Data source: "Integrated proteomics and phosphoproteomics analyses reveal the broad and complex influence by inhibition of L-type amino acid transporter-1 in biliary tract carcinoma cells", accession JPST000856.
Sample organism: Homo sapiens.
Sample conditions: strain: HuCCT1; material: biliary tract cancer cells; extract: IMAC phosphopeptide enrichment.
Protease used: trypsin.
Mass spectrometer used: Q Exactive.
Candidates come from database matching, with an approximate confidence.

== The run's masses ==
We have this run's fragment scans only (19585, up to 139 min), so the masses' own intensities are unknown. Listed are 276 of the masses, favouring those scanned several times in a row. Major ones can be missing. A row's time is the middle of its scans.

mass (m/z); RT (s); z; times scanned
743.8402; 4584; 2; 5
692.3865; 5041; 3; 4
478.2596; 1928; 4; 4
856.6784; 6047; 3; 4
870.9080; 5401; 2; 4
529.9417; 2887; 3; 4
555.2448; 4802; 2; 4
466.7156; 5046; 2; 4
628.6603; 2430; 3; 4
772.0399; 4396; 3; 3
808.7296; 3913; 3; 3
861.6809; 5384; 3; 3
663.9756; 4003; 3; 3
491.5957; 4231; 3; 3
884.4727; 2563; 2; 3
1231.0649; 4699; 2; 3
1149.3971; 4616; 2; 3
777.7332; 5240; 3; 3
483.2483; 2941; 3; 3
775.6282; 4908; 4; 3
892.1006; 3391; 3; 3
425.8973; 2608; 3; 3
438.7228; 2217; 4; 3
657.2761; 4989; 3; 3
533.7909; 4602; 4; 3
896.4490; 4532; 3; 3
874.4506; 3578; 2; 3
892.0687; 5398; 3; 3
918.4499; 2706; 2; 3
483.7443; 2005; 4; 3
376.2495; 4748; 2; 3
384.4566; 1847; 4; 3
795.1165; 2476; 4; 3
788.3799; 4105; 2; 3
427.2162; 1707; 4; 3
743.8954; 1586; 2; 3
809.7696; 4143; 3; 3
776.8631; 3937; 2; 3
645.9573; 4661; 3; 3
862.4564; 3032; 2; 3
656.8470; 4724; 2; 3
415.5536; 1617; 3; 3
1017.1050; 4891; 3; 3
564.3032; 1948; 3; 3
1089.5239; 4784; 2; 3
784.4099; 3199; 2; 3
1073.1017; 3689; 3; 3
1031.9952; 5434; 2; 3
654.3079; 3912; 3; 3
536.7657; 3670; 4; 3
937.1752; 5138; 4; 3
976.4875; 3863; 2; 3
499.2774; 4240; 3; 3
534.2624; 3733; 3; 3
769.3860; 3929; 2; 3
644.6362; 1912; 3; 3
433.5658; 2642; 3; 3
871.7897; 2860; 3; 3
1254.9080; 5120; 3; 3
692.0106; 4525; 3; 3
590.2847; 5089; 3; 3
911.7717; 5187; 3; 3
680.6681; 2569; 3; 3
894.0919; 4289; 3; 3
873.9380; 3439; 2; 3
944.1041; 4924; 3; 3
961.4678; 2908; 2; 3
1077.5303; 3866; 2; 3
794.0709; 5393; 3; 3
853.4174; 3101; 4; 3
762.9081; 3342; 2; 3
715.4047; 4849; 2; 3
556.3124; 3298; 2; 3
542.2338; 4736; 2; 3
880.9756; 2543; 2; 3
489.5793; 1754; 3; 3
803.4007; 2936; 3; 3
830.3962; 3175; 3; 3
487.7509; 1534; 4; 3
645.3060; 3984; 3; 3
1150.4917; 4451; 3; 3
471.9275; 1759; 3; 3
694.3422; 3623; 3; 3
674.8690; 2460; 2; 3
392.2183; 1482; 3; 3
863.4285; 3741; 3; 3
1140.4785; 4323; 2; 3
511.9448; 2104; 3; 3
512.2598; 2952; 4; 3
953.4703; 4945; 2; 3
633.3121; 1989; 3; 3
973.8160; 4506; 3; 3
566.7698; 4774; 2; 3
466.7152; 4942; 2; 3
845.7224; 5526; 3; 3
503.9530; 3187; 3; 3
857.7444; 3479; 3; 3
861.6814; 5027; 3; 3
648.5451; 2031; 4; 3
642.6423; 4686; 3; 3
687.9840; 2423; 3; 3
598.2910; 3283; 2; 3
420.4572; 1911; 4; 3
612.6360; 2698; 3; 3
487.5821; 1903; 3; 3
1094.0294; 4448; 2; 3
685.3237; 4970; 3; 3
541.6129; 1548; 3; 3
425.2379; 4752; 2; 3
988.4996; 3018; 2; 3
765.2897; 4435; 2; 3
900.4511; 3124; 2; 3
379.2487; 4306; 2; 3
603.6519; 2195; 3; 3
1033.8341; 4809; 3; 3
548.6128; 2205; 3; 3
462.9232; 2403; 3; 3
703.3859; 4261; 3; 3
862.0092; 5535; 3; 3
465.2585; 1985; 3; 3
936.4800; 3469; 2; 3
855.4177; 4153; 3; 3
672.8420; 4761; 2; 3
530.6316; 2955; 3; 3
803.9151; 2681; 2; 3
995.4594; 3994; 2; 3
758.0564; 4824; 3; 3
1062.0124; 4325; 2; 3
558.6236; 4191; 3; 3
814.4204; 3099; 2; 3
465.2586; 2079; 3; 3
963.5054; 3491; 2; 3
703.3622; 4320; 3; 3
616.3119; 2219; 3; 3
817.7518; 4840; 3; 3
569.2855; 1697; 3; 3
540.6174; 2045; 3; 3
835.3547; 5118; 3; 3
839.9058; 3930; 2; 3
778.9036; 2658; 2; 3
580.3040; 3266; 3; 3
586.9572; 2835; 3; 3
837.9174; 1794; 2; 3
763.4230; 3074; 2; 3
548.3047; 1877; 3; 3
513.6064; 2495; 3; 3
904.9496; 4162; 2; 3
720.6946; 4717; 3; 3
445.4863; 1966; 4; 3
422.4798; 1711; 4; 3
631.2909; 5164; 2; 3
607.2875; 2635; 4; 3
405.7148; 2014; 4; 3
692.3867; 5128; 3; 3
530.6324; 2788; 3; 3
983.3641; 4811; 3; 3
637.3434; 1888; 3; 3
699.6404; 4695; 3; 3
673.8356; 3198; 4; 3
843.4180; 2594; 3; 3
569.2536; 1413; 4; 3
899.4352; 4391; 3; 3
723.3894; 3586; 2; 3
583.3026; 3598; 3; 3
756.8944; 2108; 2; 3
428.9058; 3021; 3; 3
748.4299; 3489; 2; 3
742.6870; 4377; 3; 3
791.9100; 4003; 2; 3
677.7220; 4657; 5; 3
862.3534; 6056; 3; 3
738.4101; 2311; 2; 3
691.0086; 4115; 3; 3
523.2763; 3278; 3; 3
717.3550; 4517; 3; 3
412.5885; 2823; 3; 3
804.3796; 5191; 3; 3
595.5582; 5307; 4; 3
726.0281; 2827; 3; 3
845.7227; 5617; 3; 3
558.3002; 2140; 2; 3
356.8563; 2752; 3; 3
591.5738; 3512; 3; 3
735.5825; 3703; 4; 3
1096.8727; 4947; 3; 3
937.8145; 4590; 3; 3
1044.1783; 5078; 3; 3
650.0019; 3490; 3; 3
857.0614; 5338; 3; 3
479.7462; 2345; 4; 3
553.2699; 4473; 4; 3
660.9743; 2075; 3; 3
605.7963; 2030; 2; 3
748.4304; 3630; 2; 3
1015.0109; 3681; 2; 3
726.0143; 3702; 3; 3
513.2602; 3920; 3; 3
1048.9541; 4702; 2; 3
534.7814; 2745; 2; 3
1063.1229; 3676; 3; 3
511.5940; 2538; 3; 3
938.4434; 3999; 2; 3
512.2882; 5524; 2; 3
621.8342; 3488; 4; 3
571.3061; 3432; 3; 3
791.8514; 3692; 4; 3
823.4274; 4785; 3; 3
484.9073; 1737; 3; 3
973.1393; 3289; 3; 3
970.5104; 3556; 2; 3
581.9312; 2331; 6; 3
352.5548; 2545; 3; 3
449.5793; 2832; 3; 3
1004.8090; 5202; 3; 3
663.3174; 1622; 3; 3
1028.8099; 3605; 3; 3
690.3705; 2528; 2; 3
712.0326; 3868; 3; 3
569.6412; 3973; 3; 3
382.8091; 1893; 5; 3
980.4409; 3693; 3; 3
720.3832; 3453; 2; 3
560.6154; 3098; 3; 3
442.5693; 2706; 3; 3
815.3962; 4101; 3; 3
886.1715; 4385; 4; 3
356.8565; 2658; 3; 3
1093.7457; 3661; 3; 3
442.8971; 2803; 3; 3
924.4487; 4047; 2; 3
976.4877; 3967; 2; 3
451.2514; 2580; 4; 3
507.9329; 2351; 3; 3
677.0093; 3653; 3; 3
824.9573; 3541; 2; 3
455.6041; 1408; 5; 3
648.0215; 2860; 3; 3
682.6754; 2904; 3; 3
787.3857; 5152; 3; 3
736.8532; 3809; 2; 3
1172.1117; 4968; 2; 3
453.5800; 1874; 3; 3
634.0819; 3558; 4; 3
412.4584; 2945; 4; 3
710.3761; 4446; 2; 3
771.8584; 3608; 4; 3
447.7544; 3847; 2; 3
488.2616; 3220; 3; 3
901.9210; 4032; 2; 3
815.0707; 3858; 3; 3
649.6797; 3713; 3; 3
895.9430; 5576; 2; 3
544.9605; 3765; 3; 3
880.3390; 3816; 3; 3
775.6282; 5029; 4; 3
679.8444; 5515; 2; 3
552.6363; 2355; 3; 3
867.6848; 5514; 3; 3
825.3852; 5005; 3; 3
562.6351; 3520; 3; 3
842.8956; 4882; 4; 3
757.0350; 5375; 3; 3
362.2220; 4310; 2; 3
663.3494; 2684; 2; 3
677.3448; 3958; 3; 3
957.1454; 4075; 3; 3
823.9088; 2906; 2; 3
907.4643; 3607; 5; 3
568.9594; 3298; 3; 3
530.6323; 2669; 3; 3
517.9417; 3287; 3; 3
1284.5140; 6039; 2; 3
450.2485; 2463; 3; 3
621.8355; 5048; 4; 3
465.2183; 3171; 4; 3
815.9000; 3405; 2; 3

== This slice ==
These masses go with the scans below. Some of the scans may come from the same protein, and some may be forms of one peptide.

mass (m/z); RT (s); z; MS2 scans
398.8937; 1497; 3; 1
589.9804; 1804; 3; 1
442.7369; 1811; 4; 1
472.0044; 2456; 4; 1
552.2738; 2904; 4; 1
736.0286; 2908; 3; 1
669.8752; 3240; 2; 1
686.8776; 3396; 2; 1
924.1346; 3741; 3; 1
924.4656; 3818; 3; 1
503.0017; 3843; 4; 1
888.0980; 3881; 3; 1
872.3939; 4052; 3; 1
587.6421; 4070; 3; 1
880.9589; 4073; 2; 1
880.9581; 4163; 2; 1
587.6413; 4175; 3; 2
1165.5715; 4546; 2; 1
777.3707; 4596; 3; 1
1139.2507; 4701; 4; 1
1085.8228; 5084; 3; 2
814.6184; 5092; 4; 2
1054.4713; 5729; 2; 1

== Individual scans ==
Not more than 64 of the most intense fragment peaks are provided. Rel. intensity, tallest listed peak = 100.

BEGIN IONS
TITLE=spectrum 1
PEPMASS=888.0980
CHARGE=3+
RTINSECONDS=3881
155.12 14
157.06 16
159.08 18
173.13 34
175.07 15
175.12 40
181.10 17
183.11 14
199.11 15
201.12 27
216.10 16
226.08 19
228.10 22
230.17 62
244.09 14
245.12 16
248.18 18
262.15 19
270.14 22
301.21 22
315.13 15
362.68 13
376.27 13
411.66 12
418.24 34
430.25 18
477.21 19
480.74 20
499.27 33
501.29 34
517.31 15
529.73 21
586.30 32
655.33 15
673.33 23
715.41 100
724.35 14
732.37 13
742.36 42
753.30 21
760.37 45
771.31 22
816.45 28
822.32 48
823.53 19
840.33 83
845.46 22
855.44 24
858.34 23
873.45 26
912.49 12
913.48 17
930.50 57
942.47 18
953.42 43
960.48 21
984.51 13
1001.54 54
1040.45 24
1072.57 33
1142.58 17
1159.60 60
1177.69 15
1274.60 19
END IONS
Potential peptides:
1. [TMT6plex]-AES[Phospho]SSSISSSASLSAANTPTVGVSR | 95%
Protein: F-BAR domain only protein 2 (FCHO2, Q0JRZ9)
Annotated peaks:
175.12	y1
262.15	y2
418.24	y4
517.31	y5
715.41	y7
816.45	y8
930.50	y9
1001.54	y10
1072.57	y11
1159.60	y12
301.21	b1
430.25	b2
771.31	b5
858.34	b6
245.12	y2-NH3
912.49	y9-H2O
913.48	y9-NH3
984.51	y10-NH3
1142.58	y12-NH3
499.27	b3-H3PO4
586.30	b4-H3PO4
673.33	b5-H3PO4
753.30	b5-H2O
760.37	b6-H3PO4
840.33	b6-H2O
873.45	b7-H3PO4
953.42	b7-H2O
960.48	b8-H3PO4
1040.45	b8-H2O
855.44	precursor-H3PO4+++
157.06	internal SS-H2O
159.08	internal SA
173.13	internal SI-CO
175.07	internal SS
181.10	internal TP-H2O
183.11	internal SI-H2O
199.11	internal TP
201.12	internal SI
216.10	internal NT
230.17	cleaved tag

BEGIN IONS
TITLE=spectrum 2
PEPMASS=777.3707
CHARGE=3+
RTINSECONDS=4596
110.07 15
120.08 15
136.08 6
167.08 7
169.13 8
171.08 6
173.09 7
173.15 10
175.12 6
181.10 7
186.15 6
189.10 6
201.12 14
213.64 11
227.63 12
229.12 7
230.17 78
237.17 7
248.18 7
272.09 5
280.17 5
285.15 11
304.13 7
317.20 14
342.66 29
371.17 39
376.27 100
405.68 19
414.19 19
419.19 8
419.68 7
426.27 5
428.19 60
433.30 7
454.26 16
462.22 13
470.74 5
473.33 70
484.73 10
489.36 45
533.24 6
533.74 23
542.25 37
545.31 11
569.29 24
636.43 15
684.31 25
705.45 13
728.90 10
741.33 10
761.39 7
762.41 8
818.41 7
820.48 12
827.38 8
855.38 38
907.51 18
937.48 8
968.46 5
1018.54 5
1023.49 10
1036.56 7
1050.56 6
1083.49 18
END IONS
Potential peptides:
1. [TMT6plex]-SHDDGNIDLESDS[Phospho]FLK[TMT6plex] | 98%
Protein: Protein SON (SON, P18583)
Annotated peaks:
376.27	y1
489.36	y2
636.43	y3
317.20	b1
454.26	b2
227.63	b2++
569.29	b3
285.15	b3++
684.31	b4
342.66	b4++
741.33	b5
371.17	b5++
855.38	b6
428.19	b6++
968.46	b7
484.73	b7++
1083.49	b8
542.25	b8++
705.45	y4-H3PO4
820.48	y5-H3PO4
907.51	y6-H3PO4
1036.56	y7-H3PO4
419.19	b6-H2O++
419.68	b6-NH3++
533.24	b8-H2O++
533.74	b8-NH3++
426.27	a2
827.38	a6
201.12	internal ID-CO
229.12	internal ID
110.07	imm. H
120.08	imm. F
230.17	cleaved tag

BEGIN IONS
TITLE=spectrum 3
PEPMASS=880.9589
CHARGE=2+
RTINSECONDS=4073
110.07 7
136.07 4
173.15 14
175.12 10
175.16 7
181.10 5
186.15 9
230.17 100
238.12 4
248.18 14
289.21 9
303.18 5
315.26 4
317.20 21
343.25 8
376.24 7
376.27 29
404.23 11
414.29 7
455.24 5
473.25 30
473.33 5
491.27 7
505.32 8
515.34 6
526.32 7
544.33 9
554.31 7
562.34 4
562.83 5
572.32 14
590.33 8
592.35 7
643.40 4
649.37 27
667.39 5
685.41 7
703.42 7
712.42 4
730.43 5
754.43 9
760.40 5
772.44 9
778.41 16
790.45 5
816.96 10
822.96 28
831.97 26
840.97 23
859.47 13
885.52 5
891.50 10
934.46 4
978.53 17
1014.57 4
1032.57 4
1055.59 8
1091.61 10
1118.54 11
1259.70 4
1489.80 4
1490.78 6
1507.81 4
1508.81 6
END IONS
Potential peptides:
1. [TMT6plex]-SSS[Phospho]VLSLEGSEK[TMT6plex] | 55%
2. [TMT6plex]-SSSVLS[Phospho]LEGSEK[TMT6plex] | 45%
Protein: Pleckstrin homology domain-containing family G member 3 (PLEKHG3, A1L390)
Annotated peaks (top candidate):
376.27	y1
505.32	y2
592.35	y3
649.37	y4
778.41	y5
891.50	y6
978.53	y7
1091.61	y8
317.20	b1
404.23	b2
760.40	y5-H2O
1259.70	y10-H3PO4
473.25	b3-H3PO4
572.32	b4-H3PO4
685.41	b5-H3PO4
772.44	b6-H3PO4
885.52	b7-H3PO4
1014.57	b8-H3PO4
289.21	a1
376.24	a2
831.97	precursor-H3PO4++
230.17	cleaved tag

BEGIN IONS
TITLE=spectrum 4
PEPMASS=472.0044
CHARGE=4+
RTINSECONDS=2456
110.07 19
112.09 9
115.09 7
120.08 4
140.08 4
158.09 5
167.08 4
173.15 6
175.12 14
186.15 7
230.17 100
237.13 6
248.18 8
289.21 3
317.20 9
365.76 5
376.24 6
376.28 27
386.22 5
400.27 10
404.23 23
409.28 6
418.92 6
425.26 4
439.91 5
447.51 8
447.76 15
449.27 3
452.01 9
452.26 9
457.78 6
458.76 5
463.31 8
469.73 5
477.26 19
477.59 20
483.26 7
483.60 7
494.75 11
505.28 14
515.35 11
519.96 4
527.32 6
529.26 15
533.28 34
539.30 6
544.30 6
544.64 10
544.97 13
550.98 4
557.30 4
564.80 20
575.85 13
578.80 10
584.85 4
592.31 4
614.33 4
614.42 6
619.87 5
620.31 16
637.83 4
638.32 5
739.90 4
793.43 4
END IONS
Potential peptides:
1. [TMT6plex]-SSESPRDS[Phospho]VVRK[TMT6plex] | 98%
Protein: Hyccin 2 (HYCC2, Q8IXS8)
Annotated peaks:
376.28	y1
365.76	y4++
317.20	b1
404.23	b2
533.28	b3
620.31	b4
494.75	b7++
515.35	y2-NH3
614.42	y3-NH3
400.27	y5-H3PO4++
457.78	y6-H3PO4++
386.22	b2-H2O
529.26	b8-H3PO4++
578.80	b9-H3PO4++
289.21	a1
376.24	a2
505.28	a3
592.31	a4
447.51	precursor-H3PO4++++
112.09	imm. R-NH3
230.17	cleaved tag
447.76	precursor-H3PO4++++ isotope

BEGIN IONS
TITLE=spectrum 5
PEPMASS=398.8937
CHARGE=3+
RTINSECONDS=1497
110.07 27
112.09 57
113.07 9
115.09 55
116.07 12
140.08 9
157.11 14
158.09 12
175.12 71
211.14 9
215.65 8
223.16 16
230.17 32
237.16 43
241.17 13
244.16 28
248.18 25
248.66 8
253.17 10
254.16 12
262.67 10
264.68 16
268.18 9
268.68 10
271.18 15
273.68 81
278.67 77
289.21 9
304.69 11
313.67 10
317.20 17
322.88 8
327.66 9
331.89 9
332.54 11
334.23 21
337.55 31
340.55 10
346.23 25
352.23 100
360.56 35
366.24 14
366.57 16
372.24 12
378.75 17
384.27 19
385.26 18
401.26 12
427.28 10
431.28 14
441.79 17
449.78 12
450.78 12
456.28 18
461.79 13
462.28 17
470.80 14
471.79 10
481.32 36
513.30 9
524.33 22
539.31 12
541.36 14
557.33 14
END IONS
Potential peptides:
1. [TMT6plex]-SRT[Phospho]PLRR | 45%
Protein: Protein SON (SON, P18583), if the peptide is right
Annotated peaks:
175.12	y1
541.36	y4
271.18	y4++
317.20	b1
237.16	b2++
327.66	b3++
157.11	y1-H2O
158.09	y1-NH3
427.28	y3-NH3
524.33	y4-NH3
262.67	y4-NH3++
456.28	b2-NH3
278.67	b3-H3PO4++
461.79	b6-H3PO4++
289.21	a1
366.24	precursor-H3PO4+++
112.09	imm. R-NH3
230.17	cleaved tag

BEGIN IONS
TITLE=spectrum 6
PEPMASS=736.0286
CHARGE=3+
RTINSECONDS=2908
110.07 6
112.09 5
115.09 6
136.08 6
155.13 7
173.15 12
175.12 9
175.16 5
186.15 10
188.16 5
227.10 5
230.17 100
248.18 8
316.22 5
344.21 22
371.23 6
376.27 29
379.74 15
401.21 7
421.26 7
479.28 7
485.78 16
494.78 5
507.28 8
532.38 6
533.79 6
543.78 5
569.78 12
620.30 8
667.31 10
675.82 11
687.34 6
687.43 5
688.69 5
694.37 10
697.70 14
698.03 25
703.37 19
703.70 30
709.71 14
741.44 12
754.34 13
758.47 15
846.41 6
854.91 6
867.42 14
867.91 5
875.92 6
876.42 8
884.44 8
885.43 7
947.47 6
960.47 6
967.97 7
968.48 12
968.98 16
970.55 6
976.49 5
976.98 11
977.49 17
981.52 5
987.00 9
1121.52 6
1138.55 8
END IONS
Potential peptides:
1. [TMT6plex]-NYC[Carbamidomethyl]SLRDET[Phospho]PERK[TMT6plex] | 99%
Protein: Msx2-interacting protein (SPEN, Q96T58)
Annotated peaks:
376.27	y1
532.38	y2
758.47	y4
379.74	y4++
344.21	b1
507.28	b2
667.31	b3
754.34	b4
867.42	b5
1138.55	b7
569.78	b7++
741.44	y4-NH3
371.23	y4-NH3++
421.26	y5-H3PO4++
970.55	y6-H3PO4
485.78	y6-H3PO4++
1121.52	b7-NH3
675.82	b9-H3PO4++
316.22	a1
479.28	a2
703.37	precursor-H3PO4+++
112.09	imm. R-NH3
136.08	imm. Y
230.17	cleaved tag
703.70	precursor-H3PO4+++ isotope

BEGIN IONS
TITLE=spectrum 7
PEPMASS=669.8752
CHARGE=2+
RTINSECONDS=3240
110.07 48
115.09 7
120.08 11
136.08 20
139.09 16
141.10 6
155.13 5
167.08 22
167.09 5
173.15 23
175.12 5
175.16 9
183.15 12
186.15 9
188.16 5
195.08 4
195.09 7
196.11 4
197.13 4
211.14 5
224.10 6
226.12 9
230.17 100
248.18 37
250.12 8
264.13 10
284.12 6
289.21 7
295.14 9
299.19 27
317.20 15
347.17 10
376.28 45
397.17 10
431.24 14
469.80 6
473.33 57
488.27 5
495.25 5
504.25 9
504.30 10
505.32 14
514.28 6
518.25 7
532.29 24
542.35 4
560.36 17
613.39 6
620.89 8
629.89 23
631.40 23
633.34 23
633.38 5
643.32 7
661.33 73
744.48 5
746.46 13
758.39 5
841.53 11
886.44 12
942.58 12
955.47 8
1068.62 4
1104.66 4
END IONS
Potential peptides:
1. [TMT6plex]-S[Phospho]PVLQEK[TMT6plex] | 90%
Protein: Zinc finger protein 316 (ZNF316, A6NFI3)
Annotated peaks:
376.28	y1
505.32	y2
633.38	y3
746.46	y4
942.58	y6
397.17	b1
620.89	precursor-H3PO4++
230.17	cleaved tag

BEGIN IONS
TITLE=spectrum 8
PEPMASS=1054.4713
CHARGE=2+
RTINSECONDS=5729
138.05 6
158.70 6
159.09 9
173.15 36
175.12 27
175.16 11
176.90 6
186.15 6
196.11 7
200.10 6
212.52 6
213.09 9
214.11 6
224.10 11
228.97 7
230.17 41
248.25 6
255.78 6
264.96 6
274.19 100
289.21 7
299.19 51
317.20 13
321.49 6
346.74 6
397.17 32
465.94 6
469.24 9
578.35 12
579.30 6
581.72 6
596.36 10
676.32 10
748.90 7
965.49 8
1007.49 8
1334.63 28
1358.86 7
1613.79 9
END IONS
Potential peptides:
1. [TMT6plex]-S[Phospho]PLS[Phospho]PTETFSWPDVR | 90%
Protein: Pleckstrin homology domain-containing family G member 3 (PLEKHG3, A1L390)
Annotated peaks:
175.12	y1
274.19	y2
1007.49	y8
1334.63	y11
397.17	b1
469.24	y4-NH3
1613.79	y14-H3PO4
676.32	b4-H3PO4
579.30	a3
213.09	internal PD
159.09	imm. W
230.17	cleaved tag

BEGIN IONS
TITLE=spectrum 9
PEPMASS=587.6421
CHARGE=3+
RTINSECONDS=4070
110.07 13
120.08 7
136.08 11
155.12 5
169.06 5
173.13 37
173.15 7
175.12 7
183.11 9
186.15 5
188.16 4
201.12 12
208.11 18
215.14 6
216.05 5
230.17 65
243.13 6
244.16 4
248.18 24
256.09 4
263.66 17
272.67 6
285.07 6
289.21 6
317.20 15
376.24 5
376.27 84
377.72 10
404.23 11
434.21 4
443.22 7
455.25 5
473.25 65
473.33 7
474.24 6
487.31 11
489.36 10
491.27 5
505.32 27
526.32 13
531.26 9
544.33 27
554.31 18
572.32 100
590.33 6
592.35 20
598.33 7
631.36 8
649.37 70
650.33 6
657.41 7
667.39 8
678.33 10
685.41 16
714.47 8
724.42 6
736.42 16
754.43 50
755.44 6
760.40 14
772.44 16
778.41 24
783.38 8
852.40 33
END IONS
Potential peptides:
1. [TMT6plex]-SSS[Phospho]VLSLEGSEK[TMT6plex] | 95%
Protein: Pleckstrin homology domain-containing family G member 3 (PLEKHG3, A1L390)
Annotated peaks:
376.27	y1
505.32	y2
592.35	y3
649.37	y4
778.41	y5
317.20	b1
404.23	b2
783.38	b5
487.31	y2-H2O
244.16	y2-H2O++
631.36	y4-H2O
760.40	y5-H2O
473.25	b3-H3PO4
572.32	b4-H3PO4
685.41	b5-H3PO4
772.44	b6-H3PO4
852.40	b6-H2O
289.21	a1
376.24	a2
173.13	internal LS-CO
183.11	internal LS-H2O
201.12	internal LS
215.14	internal LE-CO
243.13	internal LE
230.17	cleaved tag

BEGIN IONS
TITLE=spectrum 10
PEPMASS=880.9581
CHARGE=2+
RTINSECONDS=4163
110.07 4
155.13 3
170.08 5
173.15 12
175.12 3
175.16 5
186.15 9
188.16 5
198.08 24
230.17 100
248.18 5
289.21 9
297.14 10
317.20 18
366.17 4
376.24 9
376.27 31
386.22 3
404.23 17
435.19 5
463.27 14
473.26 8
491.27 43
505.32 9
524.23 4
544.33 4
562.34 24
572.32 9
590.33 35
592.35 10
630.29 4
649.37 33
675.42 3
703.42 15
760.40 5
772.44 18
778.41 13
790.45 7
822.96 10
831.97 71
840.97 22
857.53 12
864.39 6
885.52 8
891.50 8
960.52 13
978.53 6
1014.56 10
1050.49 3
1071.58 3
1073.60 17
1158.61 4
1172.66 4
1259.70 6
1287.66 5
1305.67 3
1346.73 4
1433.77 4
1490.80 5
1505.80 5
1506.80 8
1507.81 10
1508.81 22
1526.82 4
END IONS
Same neutral mass as scan 9, in a different charge state, but 2 min later. A modification may sit on another residue here, which would move the fragments between the two sites. Recurring here: that scan's b1, b2, y1, y2, y3, y4 and y5.
Potential peptides:
1. [TMT6plex]-SSSVLS[Phospho]LEGSEK[TMT6plex] | 99%
Protein: Pleckstrin homology domain-containing family G member 3 (PLEKHG3, A1L390)
Annotated peaks:
376.27	y1
505.32	y2
592.35	y3
649.37	y4
778.41	y5
891.50	y6
317.20	b1
404.23	b2
491.27	b3
590.33	b4
703.42	b5
760.40	y5-H2O
960.52	y7-H3PO4
1073.60	y8-H3PO4
1172.66	y9-H3PO4
1259.70	y10-H3PO4
1346.73	y11-H3PO4
386.22	b2-H2O
473.26	b3-H2O
572.32	b4-H2O
772.44	b6-H3PO4
885.52	b7-H3PO4
1014.56	b8-H3PO4
1071.58	b9-H3PO4
1158.61	b10-H3PO4
1287.66	b11-H3PO4
289.21	a1
376.24	a2
463.27	a3
562.34	a4
675.42	a5
831.97	precursor-H3PO4++
230.17	cleaved tag

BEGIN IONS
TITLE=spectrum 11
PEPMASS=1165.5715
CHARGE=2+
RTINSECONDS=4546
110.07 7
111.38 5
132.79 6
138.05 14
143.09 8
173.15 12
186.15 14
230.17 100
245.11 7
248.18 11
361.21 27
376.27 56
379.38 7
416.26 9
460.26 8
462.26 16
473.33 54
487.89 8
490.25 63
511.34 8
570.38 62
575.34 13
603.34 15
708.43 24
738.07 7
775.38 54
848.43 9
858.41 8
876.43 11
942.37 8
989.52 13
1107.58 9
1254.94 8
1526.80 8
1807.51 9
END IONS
Potential peptides:
1. [TMT6plex]-MEIGDTLSTAEESS[Phospho]PPK[TMT6plex] | 70%
2. [TMT6plex]-MEIGDTLSTAEES[Phospho]SPPK[TMT6plex] | 15%
3. [TMT6plex]-MEIGDTLST[Phospho]AEESSPPK[TMT6plex] | 5%
4. [TMT6plex]-MEIGDTLS[Phospho]TAEESSPPK[TMT6plex] | 5%
Protein: Histone-lysine N-methyltransferase SETD2 (SETD2, Q9BYW2)
Annotated peaks (top candidate):
376.27	y1
473.33	y2
570.38	y3
361.21	b1
490.25	b2
603.34	b3
775.38	b5
876.43	b6
989.52	b7
858.41	b6-H2O
462.26	a2
575.34	a3
848.43	a6
230.17	cleaved tag

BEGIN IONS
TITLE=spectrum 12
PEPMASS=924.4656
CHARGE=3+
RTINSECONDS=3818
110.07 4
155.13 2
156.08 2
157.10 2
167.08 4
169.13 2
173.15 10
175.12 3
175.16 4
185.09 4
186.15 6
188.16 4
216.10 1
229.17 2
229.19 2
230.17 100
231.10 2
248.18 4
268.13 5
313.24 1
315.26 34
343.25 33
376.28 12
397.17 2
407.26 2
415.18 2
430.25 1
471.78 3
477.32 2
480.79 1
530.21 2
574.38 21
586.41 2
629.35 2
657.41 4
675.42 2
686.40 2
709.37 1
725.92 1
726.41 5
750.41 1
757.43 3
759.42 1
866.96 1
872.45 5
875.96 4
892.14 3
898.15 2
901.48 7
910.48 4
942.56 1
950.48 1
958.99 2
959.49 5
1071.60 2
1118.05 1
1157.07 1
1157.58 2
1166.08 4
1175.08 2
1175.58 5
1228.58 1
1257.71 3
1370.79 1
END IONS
Potential peptides:
1. [TMT6plex]-IPSTEN[Deamidated]S[Phospho]SQEISVEERTPTK[TMT6plex] | 55%
2. [TMT6plex]-IPSTENSSQEISVEERT[Phospho]PTK[TMT6plex] at M+1 | 35%
Protein: Msx2-interacting protein (SPEN, Q96T58)
Annotated peaks (top candidate):
376.28	y1
477.32	y2
574.38	y3
675.42	y4
480.79	y6++
759.42	y11++
866.96	y13++
343.25	b1
757.43	b5
872.45	b6
657.41	y4-H2O
407.26	y5-H2O++
942.56	y6-H2O
471.78	y6-H2O++
1071.60	y7-H2O
1257.71	y9-H2O
629.35	y9-H2O++
1370.79	y10-H2O
750.41	y11-H2O++
901.48	y14-H3PO4++
958.99	y15-H3PO4++
1166.08	y19-H3PO4++
315.26	a1
157.10	internal PS-CO
167.08	internal PS-H2O
185.09	internal PS
216.10	internal SQ
231.10	internal TE
415.18	internal PSTE
530.21	internal PSTEN[Deamidated]
230.17	cleaved tag
959.49	y15-H3PO4++ isotope

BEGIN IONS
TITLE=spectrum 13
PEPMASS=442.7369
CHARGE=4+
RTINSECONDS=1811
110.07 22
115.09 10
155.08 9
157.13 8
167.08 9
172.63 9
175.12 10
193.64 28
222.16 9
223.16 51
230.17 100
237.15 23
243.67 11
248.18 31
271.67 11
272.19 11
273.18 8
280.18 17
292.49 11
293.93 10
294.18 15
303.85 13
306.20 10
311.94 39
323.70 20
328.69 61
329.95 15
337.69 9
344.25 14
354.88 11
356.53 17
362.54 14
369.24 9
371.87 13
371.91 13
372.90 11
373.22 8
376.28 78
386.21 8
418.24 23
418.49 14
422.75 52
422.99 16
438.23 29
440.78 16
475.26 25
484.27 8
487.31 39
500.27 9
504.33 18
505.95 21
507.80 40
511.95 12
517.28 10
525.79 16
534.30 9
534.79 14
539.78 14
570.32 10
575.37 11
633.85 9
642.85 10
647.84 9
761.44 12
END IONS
Potential peptides:
1. [TMT6plex]-RSNS[Phospho]PRGEAQK[TMT6plex] | 99%
Protein: Msx2-interacting protein (SPEN, Q96T58)
Annotated peaks:
376.28	y1
504.33	y2
575.37	y3
761.44	y5
507.80	y7++
193.64	b1++
237.15	b2++
294.18	b3++
487.31	y2-NH3
642.85	y10-H3PO4++
570.32	b3-NH3
328.69	b4-H3PO4++
647.84	b10-H3PO4++
418.24	precursor-H3PO4++++
230.17	cleaved tag
418.49	precursor-H3PO4++++ isotope

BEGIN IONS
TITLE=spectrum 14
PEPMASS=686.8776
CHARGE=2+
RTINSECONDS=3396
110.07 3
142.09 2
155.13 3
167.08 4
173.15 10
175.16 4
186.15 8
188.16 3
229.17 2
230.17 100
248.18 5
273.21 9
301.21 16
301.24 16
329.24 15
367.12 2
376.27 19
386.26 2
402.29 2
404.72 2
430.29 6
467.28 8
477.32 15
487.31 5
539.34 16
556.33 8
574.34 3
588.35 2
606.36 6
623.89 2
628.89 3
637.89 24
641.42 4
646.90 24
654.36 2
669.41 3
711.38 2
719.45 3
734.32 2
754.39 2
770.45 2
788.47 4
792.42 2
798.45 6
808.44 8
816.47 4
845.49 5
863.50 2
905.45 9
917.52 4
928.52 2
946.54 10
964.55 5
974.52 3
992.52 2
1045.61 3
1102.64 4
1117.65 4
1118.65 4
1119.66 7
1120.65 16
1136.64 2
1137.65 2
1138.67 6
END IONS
Potential peptides:
1. [TMT6plex]-VTGS[Phospho]LETK[TMT6plex] | 99%
Protein: Non-selective voltage-gated ion channel VDAC1 (VDAC1, P21796)
Annotated peaks:
376.27	y1
477.32	y2
606.36	y3
719.45	y4
329.24	b1
430.29	b2
487.31	b3
588.35	y3-H2O
788.47	y5-H3PO4
845.49	y6-H3PO4
946.54	y7-H3PO4
556.33	b4-H3PO4
669.41	b5-H3PO4
798.45	b6-H3PO4
301.24	a1
402.29	a2
637.89	precursor-H3PO4++
230.17	cleaved tag

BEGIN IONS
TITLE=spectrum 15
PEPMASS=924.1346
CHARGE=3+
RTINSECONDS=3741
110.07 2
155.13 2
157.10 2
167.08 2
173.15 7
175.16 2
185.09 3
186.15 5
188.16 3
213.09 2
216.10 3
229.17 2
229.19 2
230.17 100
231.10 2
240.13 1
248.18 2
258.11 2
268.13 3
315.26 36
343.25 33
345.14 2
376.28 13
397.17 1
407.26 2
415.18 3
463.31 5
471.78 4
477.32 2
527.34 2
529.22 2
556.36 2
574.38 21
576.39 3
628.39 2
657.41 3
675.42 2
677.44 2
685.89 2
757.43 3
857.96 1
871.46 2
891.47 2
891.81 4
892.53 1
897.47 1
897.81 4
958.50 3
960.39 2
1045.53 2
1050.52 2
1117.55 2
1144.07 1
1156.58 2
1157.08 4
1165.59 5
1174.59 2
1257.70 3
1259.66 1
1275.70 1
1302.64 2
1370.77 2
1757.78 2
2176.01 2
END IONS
Potential peptides:
1. [TMT6plex]-IPSTENSSQEISVEERT[Phospho]PTK[TMT6plex] | 85%
2. [TMT6plex]-IPSTENSSQEIS[Phospho]VEERTPTK[TMT6plex] | 15%
Protein: Msx2-interacting protein (SPEN, Q96T58)
Annotated peaks (top candidate):
376.28	y1
477.32	y2
574.38	y3
343.25	b1
527.34	b3
628.39	b4
757.43	b5
871.46	b6
958.50	b7
1045.53	b8
1302.64	b10
556.36	y3-H2O
657.41	y4-H3PO4
407.26	y5-H3PO4++
471.78	y6-H3PO4++
1257.70	y9-H3PO4
1370.77	y10-H3PO4
685.89	y10-H3PO4++
857.96	y13-H3PO4++
1165.59	y19-H3PO4++
1156.58	b9-NH3
315.26	a1
891.47	precursor-H3PO4+++
157.10	internal PS-CO
167.08	internal PS-H2O
185.09	internal PS
213.09	internal TE-H2O
216.10	internal SQ
231.10	internal TE
258.11	internal QE
345.14	internal TEN
415.18	internal PSTE
529.22	internal PSTEN
230.17	cleaved tag
891.81	precursor-H3PO4+++ isotope

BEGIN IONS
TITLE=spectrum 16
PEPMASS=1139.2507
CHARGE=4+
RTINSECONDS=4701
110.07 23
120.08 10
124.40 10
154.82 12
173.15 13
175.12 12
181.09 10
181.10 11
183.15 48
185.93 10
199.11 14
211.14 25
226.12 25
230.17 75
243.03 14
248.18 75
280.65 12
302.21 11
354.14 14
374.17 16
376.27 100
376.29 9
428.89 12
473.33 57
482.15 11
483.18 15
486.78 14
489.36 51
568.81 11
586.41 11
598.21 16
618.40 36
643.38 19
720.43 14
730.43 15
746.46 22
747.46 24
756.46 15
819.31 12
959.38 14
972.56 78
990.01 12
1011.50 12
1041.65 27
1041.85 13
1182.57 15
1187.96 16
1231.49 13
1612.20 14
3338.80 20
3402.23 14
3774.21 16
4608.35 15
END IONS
Potential peptides: no confident match

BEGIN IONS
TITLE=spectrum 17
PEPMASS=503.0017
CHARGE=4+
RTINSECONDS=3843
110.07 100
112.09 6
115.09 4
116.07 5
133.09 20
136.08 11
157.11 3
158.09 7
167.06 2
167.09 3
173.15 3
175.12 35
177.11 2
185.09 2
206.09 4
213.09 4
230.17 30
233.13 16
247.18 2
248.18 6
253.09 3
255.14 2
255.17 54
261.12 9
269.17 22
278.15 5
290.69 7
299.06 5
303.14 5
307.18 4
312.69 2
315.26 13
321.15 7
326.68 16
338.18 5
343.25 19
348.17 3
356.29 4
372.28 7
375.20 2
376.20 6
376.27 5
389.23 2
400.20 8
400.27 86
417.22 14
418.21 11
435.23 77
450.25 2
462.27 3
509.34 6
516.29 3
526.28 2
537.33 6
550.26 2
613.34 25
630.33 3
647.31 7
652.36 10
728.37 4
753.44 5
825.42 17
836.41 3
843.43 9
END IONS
Potential peptides:
1. [TMT6plex]-LGHDPYRLT[Phospho]PDPYR | 98%
Protein: Protein SON (SON, P18583)
Annotated peaks:
175.12	y1
338.18	y2
435.23	y3
550.26	y4
647.31	y5
343.25	b1
400.27	b2
537.33	b3
269.17	b3++
652.36	b4
326.68	b4++
836.41	b12++
157.11	y1-H2O
158.09	y1-NH3
321.15	y2-NH3
417.22	y3-H2O
418.21	y3-NH3
843.43	y7-H3PO4
630.33	y10-H3PO4++
526.28	b7-NH3++
315.26	a1
372.28	a2
509.34	a3
185.09	internal DP-CO
213.09	internal DP
233.13	internal PY-CO
253.09	internal HD
261.12	internal PY
110.07	imm. H
112.09	imm. R-NH3
136.08	imm. Y
230.17	cleaved tag

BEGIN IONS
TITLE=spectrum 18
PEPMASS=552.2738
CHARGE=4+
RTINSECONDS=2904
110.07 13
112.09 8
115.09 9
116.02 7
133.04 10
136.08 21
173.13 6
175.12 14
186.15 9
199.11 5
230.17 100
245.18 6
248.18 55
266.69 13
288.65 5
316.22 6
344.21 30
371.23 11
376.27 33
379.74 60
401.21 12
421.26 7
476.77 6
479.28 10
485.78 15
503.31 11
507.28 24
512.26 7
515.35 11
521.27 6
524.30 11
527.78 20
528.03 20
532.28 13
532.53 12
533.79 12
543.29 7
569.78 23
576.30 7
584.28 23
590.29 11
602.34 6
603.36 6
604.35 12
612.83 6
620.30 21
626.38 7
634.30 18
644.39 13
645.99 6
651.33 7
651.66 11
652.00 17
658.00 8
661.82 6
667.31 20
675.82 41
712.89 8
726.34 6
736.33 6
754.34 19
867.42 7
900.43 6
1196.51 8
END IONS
The same neutral mass as scan 6, in a different charge state and at about the same time. The peaks in common include scan 6's b1, b2, b3, b4, b5, b7++, y1 and y4++.
Potential peptides:
1. [TMT6plex]-NYC[Carbamidomethyl]SLRDET[Phospho]PERK[TMT6plex] | 99%
Protein: Msx2-interacting protein (SPEN, Q96T58)
Annotated peaks:
376.27	y1
266.69	y2++
379.74	y4++
344.21	b1
507.28	b2
667.31	b3
754.34	b4
867.42	b5
512.26	b6++
569.78	b7++
634.30	b8++
515.35	y2-NH3
644.39	y3-NH3
371.23	y4-NH3++
421.26	y5-H3PO4++
485.78	y6-H3PO4++
543.29	y7-H3PO4++
661.82	y8-NH3++
736.33	b4-H2O
675.82	b9-H3PO4++
316.22	a1
479.28	a2
726.34	a4
527.78	precursor-H3PO4++++
112.09	imm. R-NH3
133.04	imm. C(cam)
136.08	imm. Y
230.17	cleaved tag
528.03	precursor-H3PO4++++ isotope

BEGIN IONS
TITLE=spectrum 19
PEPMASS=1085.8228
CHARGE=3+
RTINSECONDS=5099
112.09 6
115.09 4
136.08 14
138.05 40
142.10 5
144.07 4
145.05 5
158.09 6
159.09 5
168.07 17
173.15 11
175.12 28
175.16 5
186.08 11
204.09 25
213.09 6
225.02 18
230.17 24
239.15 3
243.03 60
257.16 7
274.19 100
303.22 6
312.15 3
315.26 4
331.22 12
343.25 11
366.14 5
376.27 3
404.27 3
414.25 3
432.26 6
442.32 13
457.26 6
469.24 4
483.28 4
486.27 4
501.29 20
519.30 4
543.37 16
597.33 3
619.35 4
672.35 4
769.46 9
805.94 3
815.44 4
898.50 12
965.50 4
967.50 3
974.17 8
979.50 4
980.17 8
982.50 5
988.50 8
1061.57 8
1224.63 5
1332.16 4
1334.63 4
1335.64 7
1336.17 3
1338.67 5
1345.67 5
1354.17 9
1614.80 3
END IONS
Potential peptides:
1. [TMT6plex]-TTS[Phospho]PGGRPSARS[Phospho]PLS[Phospho]PTETFSWPDVR | 45%
2. [TMT6plex]-TTSPGGRPS[Phospho]ARS[Phospho]PLS[Phospho]PTETFSWPDVR | 15%
3. [TMT6plex]-TTS[Phospho]PGGRPS[Phospho]ARSPLS[Phospho]PTETFSWPDVR | 10%
4. [TMT6plex]-TTS[Phospho]PGGRPS[Phospho]ARS[Phospho]PLSPTETFSWPDVR | 5%
Protein: Pleckstrin homology domain-containing family G member 3 (PLEKHG3, A1L390), if the peptide is right
Annotated peaks (top candidate):
175.12	y1
274.19	y2
486.27	y4
672.35	y5
1334.63	y11
331.22	b1
432.26	b2
158.09	y1-NH3
257.16	y2-NH3
469.24	y4-NH3
414.25	b2-H2O
501.29	b3-H3PO4
303.22	a1
404.27	a2
312.15	internal PDV
112.09	imm. R-NH3
159.09	imm. W
230.17	cleaved tag

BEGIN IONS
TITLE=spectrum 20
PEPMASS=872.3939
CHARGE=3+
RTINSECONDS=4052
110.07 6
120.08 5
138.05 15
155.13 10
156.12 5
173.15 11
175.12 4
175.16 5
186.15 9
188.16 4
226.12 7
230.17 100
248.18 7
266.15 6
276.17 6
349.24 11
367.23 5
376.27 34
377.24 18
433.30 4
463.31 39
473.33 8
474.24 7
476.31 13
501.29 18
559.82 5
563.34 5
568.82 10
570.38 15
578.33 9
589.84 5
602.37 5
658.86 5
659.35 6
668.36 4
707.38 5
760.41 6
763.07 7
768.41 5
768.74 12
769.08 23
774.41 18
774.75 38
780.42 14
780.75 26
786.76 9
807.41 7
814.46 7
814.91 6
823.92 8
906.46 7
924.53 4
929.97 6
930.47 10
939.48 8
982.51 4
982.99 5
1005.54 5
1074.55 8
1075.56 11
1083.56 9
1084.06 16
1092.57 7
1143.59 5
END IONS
Potential peptides:
1. [TMT6plex]-FVSS[Phospho]FSRRS[Phospho]S[Phospho]VAQEDSK[TMT6plex] | 45%
2. [TMT6plex]-FVSSFS[Phospho]RRS[Phospho]S[Phospho]VAQEDSK[TMT6plex] | 20%
3. [TMT6plex]-FVSS[Phospho]FS[Phospho]RRS[Phospho]SVAQEDSK[TMT6plex] | 15%
4. [TMT6plex]-FVSS[Phospho]FS[Phospho]RRSS[Phospho]VAQEDSK[TMT6plex] | 10%
Protein: Pleckstrin homology domain-containing family G member 3 (PLEKHG3, A1L390)
Annotated peaks (top candidate):
376.27	y1
463.31	y2
578.33	y3
707.38	y4
906.46	y6
1005.54	y7
377.24	b1
476.31	b2
563.34	b3
1074.55	y8-H3PO4
589.84	b8-H3PO4++
349.24	a1
120.08	imm. F
230.17	cleaved tag
1075.56	y8-H3PO4 isotope

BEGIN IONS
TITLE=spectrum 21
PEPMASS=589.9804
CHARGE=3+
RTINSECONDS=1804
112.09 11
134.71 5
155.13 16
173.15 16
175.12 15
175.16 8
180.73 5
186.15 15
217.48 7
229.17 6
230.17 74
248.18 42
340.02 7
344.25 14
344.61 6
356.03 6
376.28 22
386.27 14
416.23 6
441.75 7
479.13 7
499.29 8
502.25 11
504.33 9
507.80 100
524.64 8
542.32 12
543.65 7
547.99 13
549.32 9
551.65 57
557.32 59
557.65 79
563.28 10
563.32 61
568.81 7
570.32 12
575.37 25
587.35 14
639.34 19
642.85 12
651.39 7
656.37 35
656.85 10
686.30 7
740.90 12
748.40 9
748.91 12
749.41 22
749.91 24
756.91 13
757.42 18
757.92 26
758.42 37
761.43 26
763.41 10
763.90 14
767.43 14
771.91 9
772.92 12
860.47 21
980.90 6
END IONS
Same neutral mass as scan 13, at another charge and at about the same time. Recurring here: that scan's y1, y2, y3, y5 and y7++.
Potential peptides:
1. [TMT6plex]-RSNS[Phospho]PRGEAQK[TMT6plex] | 99%
Protein: Msx2-interacting protein (SPEN, Q96T58)
Annotated peaks:
376.28	y1
504.33	y2
575.37	y3
761.43	y5
507.80	y7++
386.27	b1
587.35	b3
499.29	y7-NH3++
642.85	y10-H3PO4++
570.32	b3-NH3
656.37	b4-H3PO4
557.32	precursor-H3PO4+++
112.09	imm. R-NH3
230.17	cleaved tag
557.65	precursor-H3PO4+++ isotope

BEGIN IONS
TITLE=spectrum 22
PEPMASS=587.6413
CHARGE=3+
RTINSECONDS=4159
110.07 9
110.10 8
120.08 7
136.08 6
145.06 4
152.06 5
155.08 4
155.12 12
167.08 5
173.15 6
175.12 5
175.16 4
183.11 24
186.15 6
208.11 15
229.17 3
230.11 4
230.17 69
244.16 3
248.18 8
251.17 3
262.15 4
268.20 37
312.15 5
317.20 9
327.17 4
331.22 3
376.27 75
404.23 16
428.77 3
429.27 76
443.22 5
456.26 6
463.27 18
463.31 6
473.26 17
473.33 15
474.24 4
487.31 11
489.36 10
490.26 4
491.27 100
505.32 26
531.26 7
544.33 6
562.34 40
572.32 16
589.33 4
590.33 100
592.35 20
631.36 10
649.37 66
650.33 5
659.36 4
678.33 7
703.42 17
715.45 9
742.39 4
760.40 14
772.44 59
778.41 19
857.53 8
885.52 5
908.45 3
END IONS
The same neutral mass as scan 10, at another charge and at about the same time. Shared peaks include that scan's b3, b4, b5, y1, y2, y3, y4 and y5.
Potential peptides:
1. [TMT6plex]-SSSVLS[Phospho]LEGSEK[TMT6plex] | 99%
Protein: Pleckstrin homology domain-containing family G member 3 (PLEKHG3, A1L390)
Annotated peaks:
376.27	y1
505.32	y2
592.35	y3
649.37	y4
778.41	y5
317.20	b1
404.23	b2
491.27	b3
590.33	b4
703.42	b5
487.31	y2-H2O
244.16	y2-H2O++
631.36	y4-H2O
760.40	y5-H2O
473.26	b3-H2O
572.32	b4-H2O
772.44	b6-H3PO4
885.52	b7-H3PO4
463.27	a3
562.34	a4
145.06	internal GS
230.17	cleaved tag

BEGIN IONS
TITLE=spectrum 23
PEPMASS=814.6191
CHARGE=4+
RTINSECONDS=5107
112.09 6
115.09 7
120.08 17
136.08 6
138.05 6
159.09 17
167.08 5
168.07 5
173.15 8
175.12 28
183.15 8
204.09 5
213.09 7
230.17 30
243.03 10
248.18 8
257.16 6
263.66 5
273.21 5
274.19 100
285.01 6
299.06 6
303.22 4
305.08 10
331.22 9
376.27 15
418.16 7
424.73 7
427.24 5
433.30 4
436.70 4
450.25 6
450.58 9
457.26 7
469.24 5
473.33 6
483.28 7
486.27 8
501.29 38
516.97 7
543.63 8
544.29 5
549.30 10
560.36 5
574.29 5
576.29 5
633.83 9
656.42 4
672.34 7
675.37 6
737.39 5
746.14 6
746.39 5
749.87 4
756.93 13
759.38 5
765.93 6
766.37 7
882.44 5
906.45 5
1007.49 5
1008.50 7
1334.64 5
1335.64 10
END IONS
Relative to scan 8, this peptide measures about 1147.52 Da heavier. Shared peaks include scan 8's y1, y2, y8 and y11.
Potential peptides:
1. [TMT6plex]-TTS[Phospho]PGGRPSARS[Phospho]PLS[Phospho]PTETFSWPDVR | 50%
2. [TMT6plex]-TTS[Phospho]PGGRPS[Phospho]ARSPLS[Phospho]PTETFSWPDVR | 10%
3. [TMT6plex]-TTS[Phospho]PGGRPS[Phospho]ARS[Phospho]PLSPTETFSWPDVR | 10%
4. [TMT6plex]-TT[Phospho]SPGGRPSARS[Phospho]PLS[Phospho]PTETFSWPDVR | 5%
Protein: Pleckstrin homology domain-containing family G member 3 (PLEKHG3, A1L390), if the peptide is right
Annotated peaks (top candidate):
175.12	y1
274.19	y2
486.27	y4
672.34	y5
759.38	y6
906.45	y7
1007.49	y8
1334.64	y11
331.22	b1
257.16	y2-NH3
469.24	y4-NH3
501.29	b3-H3PO4
483.28	b8-H3PO4++
303.22	a1
213.09	internal PD
112.09	imm. R-NH3
120.08	imm. F
159.09	imm. W
230.17	cleaved tag

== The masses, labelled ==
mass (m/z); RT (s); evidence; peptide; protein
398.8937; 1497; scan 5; [TMT6plex]-SRT[Phospho]PLRR (only a guess); SON, if the peptide is right
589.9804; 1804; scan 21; [TMT6plex]-RSNS[Phospho]PRGEAQK[TMT6plex]; SPEN
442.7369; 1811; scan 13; [TMT6plex]-RSNS[Phospho]PRGEAQK[TMT6plex]; SPEN
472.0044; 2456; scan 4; [TMT6plex]-SSESPRDS[Phospho]VVRK[TMT6plex]; HYCC2
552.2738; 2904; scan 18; [TMT6plex]-NYC[Carbamidomethyl]SLRDET[Phospho]PERK[TMT6plex]; SPEN
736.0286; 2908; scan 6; [TMT6plex]-NYC[Carbamidomethyl]SLRDET[Phospho]PERK[TMT6plex]; SPEN
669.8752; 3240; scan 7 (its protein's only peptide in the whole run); [TMT6plex]-S[Phospho]PVLQEK[TMT6plex]; ZNF316 (rests on one peptide)
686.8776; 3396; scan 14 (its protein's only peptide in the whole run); [TMT6plex]-VTGS[Phospho]LETK[TMT6plex]; VDAC1 (rests on one peptide)
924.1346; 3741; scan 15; [TMT6plex]-IPSTENSSQEISVEERT[Phospho]PTK[TMT6plex] (site uncertain); SPEN
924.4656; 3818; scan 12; [TMT6plex]-IPSTEN[Deamidated]S[Phospho]SQEISVEERTPTK[TMT6plex] (modification uncertain); SPEN
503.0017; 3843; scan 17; [TMT6plex]-LGHDPYRLT[Phospho]PDPYR; SON
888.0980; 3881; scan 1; [TMT6plex]-AES[Phospho]SSSISSSASLSAANTPTVGVSR; FCHO2
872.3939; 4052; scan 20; [TMT6plex]-FVSS[Phospho]FSRRS[Phospho]S[Phospho]VAQEDSK[TMT6plex] (site uncertain); PLEKHG3
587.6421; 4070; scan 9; [TMT6plex]-SSS[Phospho]VLSLEGSEK[TMT6plex]; PLEKHG3
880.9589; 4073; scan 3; [TMT6plex]-SSS[Phospho]VLSLEGSEK[TMT6plex] (site uncertain); PLEKHG3
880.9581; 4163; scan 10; [TMT6plex]-SSSVLS[Phospho]LEGSEK[TMT6plex]; PLEKHG3
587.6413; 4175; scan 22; [TMT6plex]-SSSVLS[Phospho]LEGSEK[TMT6plex]; PLEKHG3
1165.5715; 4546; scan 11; [TMT6plex]-MEIGDTLSTAEESS[Phospho]PPK[TMT6plex] (site uncertain); SETD2
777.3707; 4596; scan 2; [TMT6plex]-SHDDGNIDLESDS[Phospho]FLK[TMT6plex]; SON
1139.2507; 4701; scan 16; unassigned; -
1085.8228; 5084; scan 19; [TMT6plex]-TTS[Phospho]PGGRPSARS[Phospho]PLS[Phospho]PTETFSWPDVR (only a guess); PLEKHG3, if the peptide is right
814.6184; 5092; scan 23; [TMT6plex]-TTS[Phospho]PGGRPSARS[Phospho]PLS[Phospho]PTETFSWPDVR (uncertain); PLEKHG3, if the peptide is right
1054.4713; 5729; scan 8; [TMT6plex]-S[Phospho]PLS[Phospho]PTETFSWPDVR; PLEKHG3

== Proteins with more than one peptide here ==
- Scans 2 and 17: 2 peptides of Protein SON (SON, P18583). These scans cover residues 142-157 and 951-964 of its 2426 residues. Scan 5 may belong here too.
- Scans 3, 8, 9, 10, 20 and 22: 3 peptides of Pleckstrin homology domain-containing family G member 3 (PLEKHG3, A1L390). These scans cover residues 609-625, 638-649 and 1037-1051 of its 1219 residues. Scans 19 and 23 may belong here too.
- Scans 6, 12, 13, 15, 18 and 21: 3 peptides of Msx2-interacting protein (SPEN, Q96T58). These scans cover residues 1132-1144, 1854-1864 and 2405-2424 of its 3664 residues.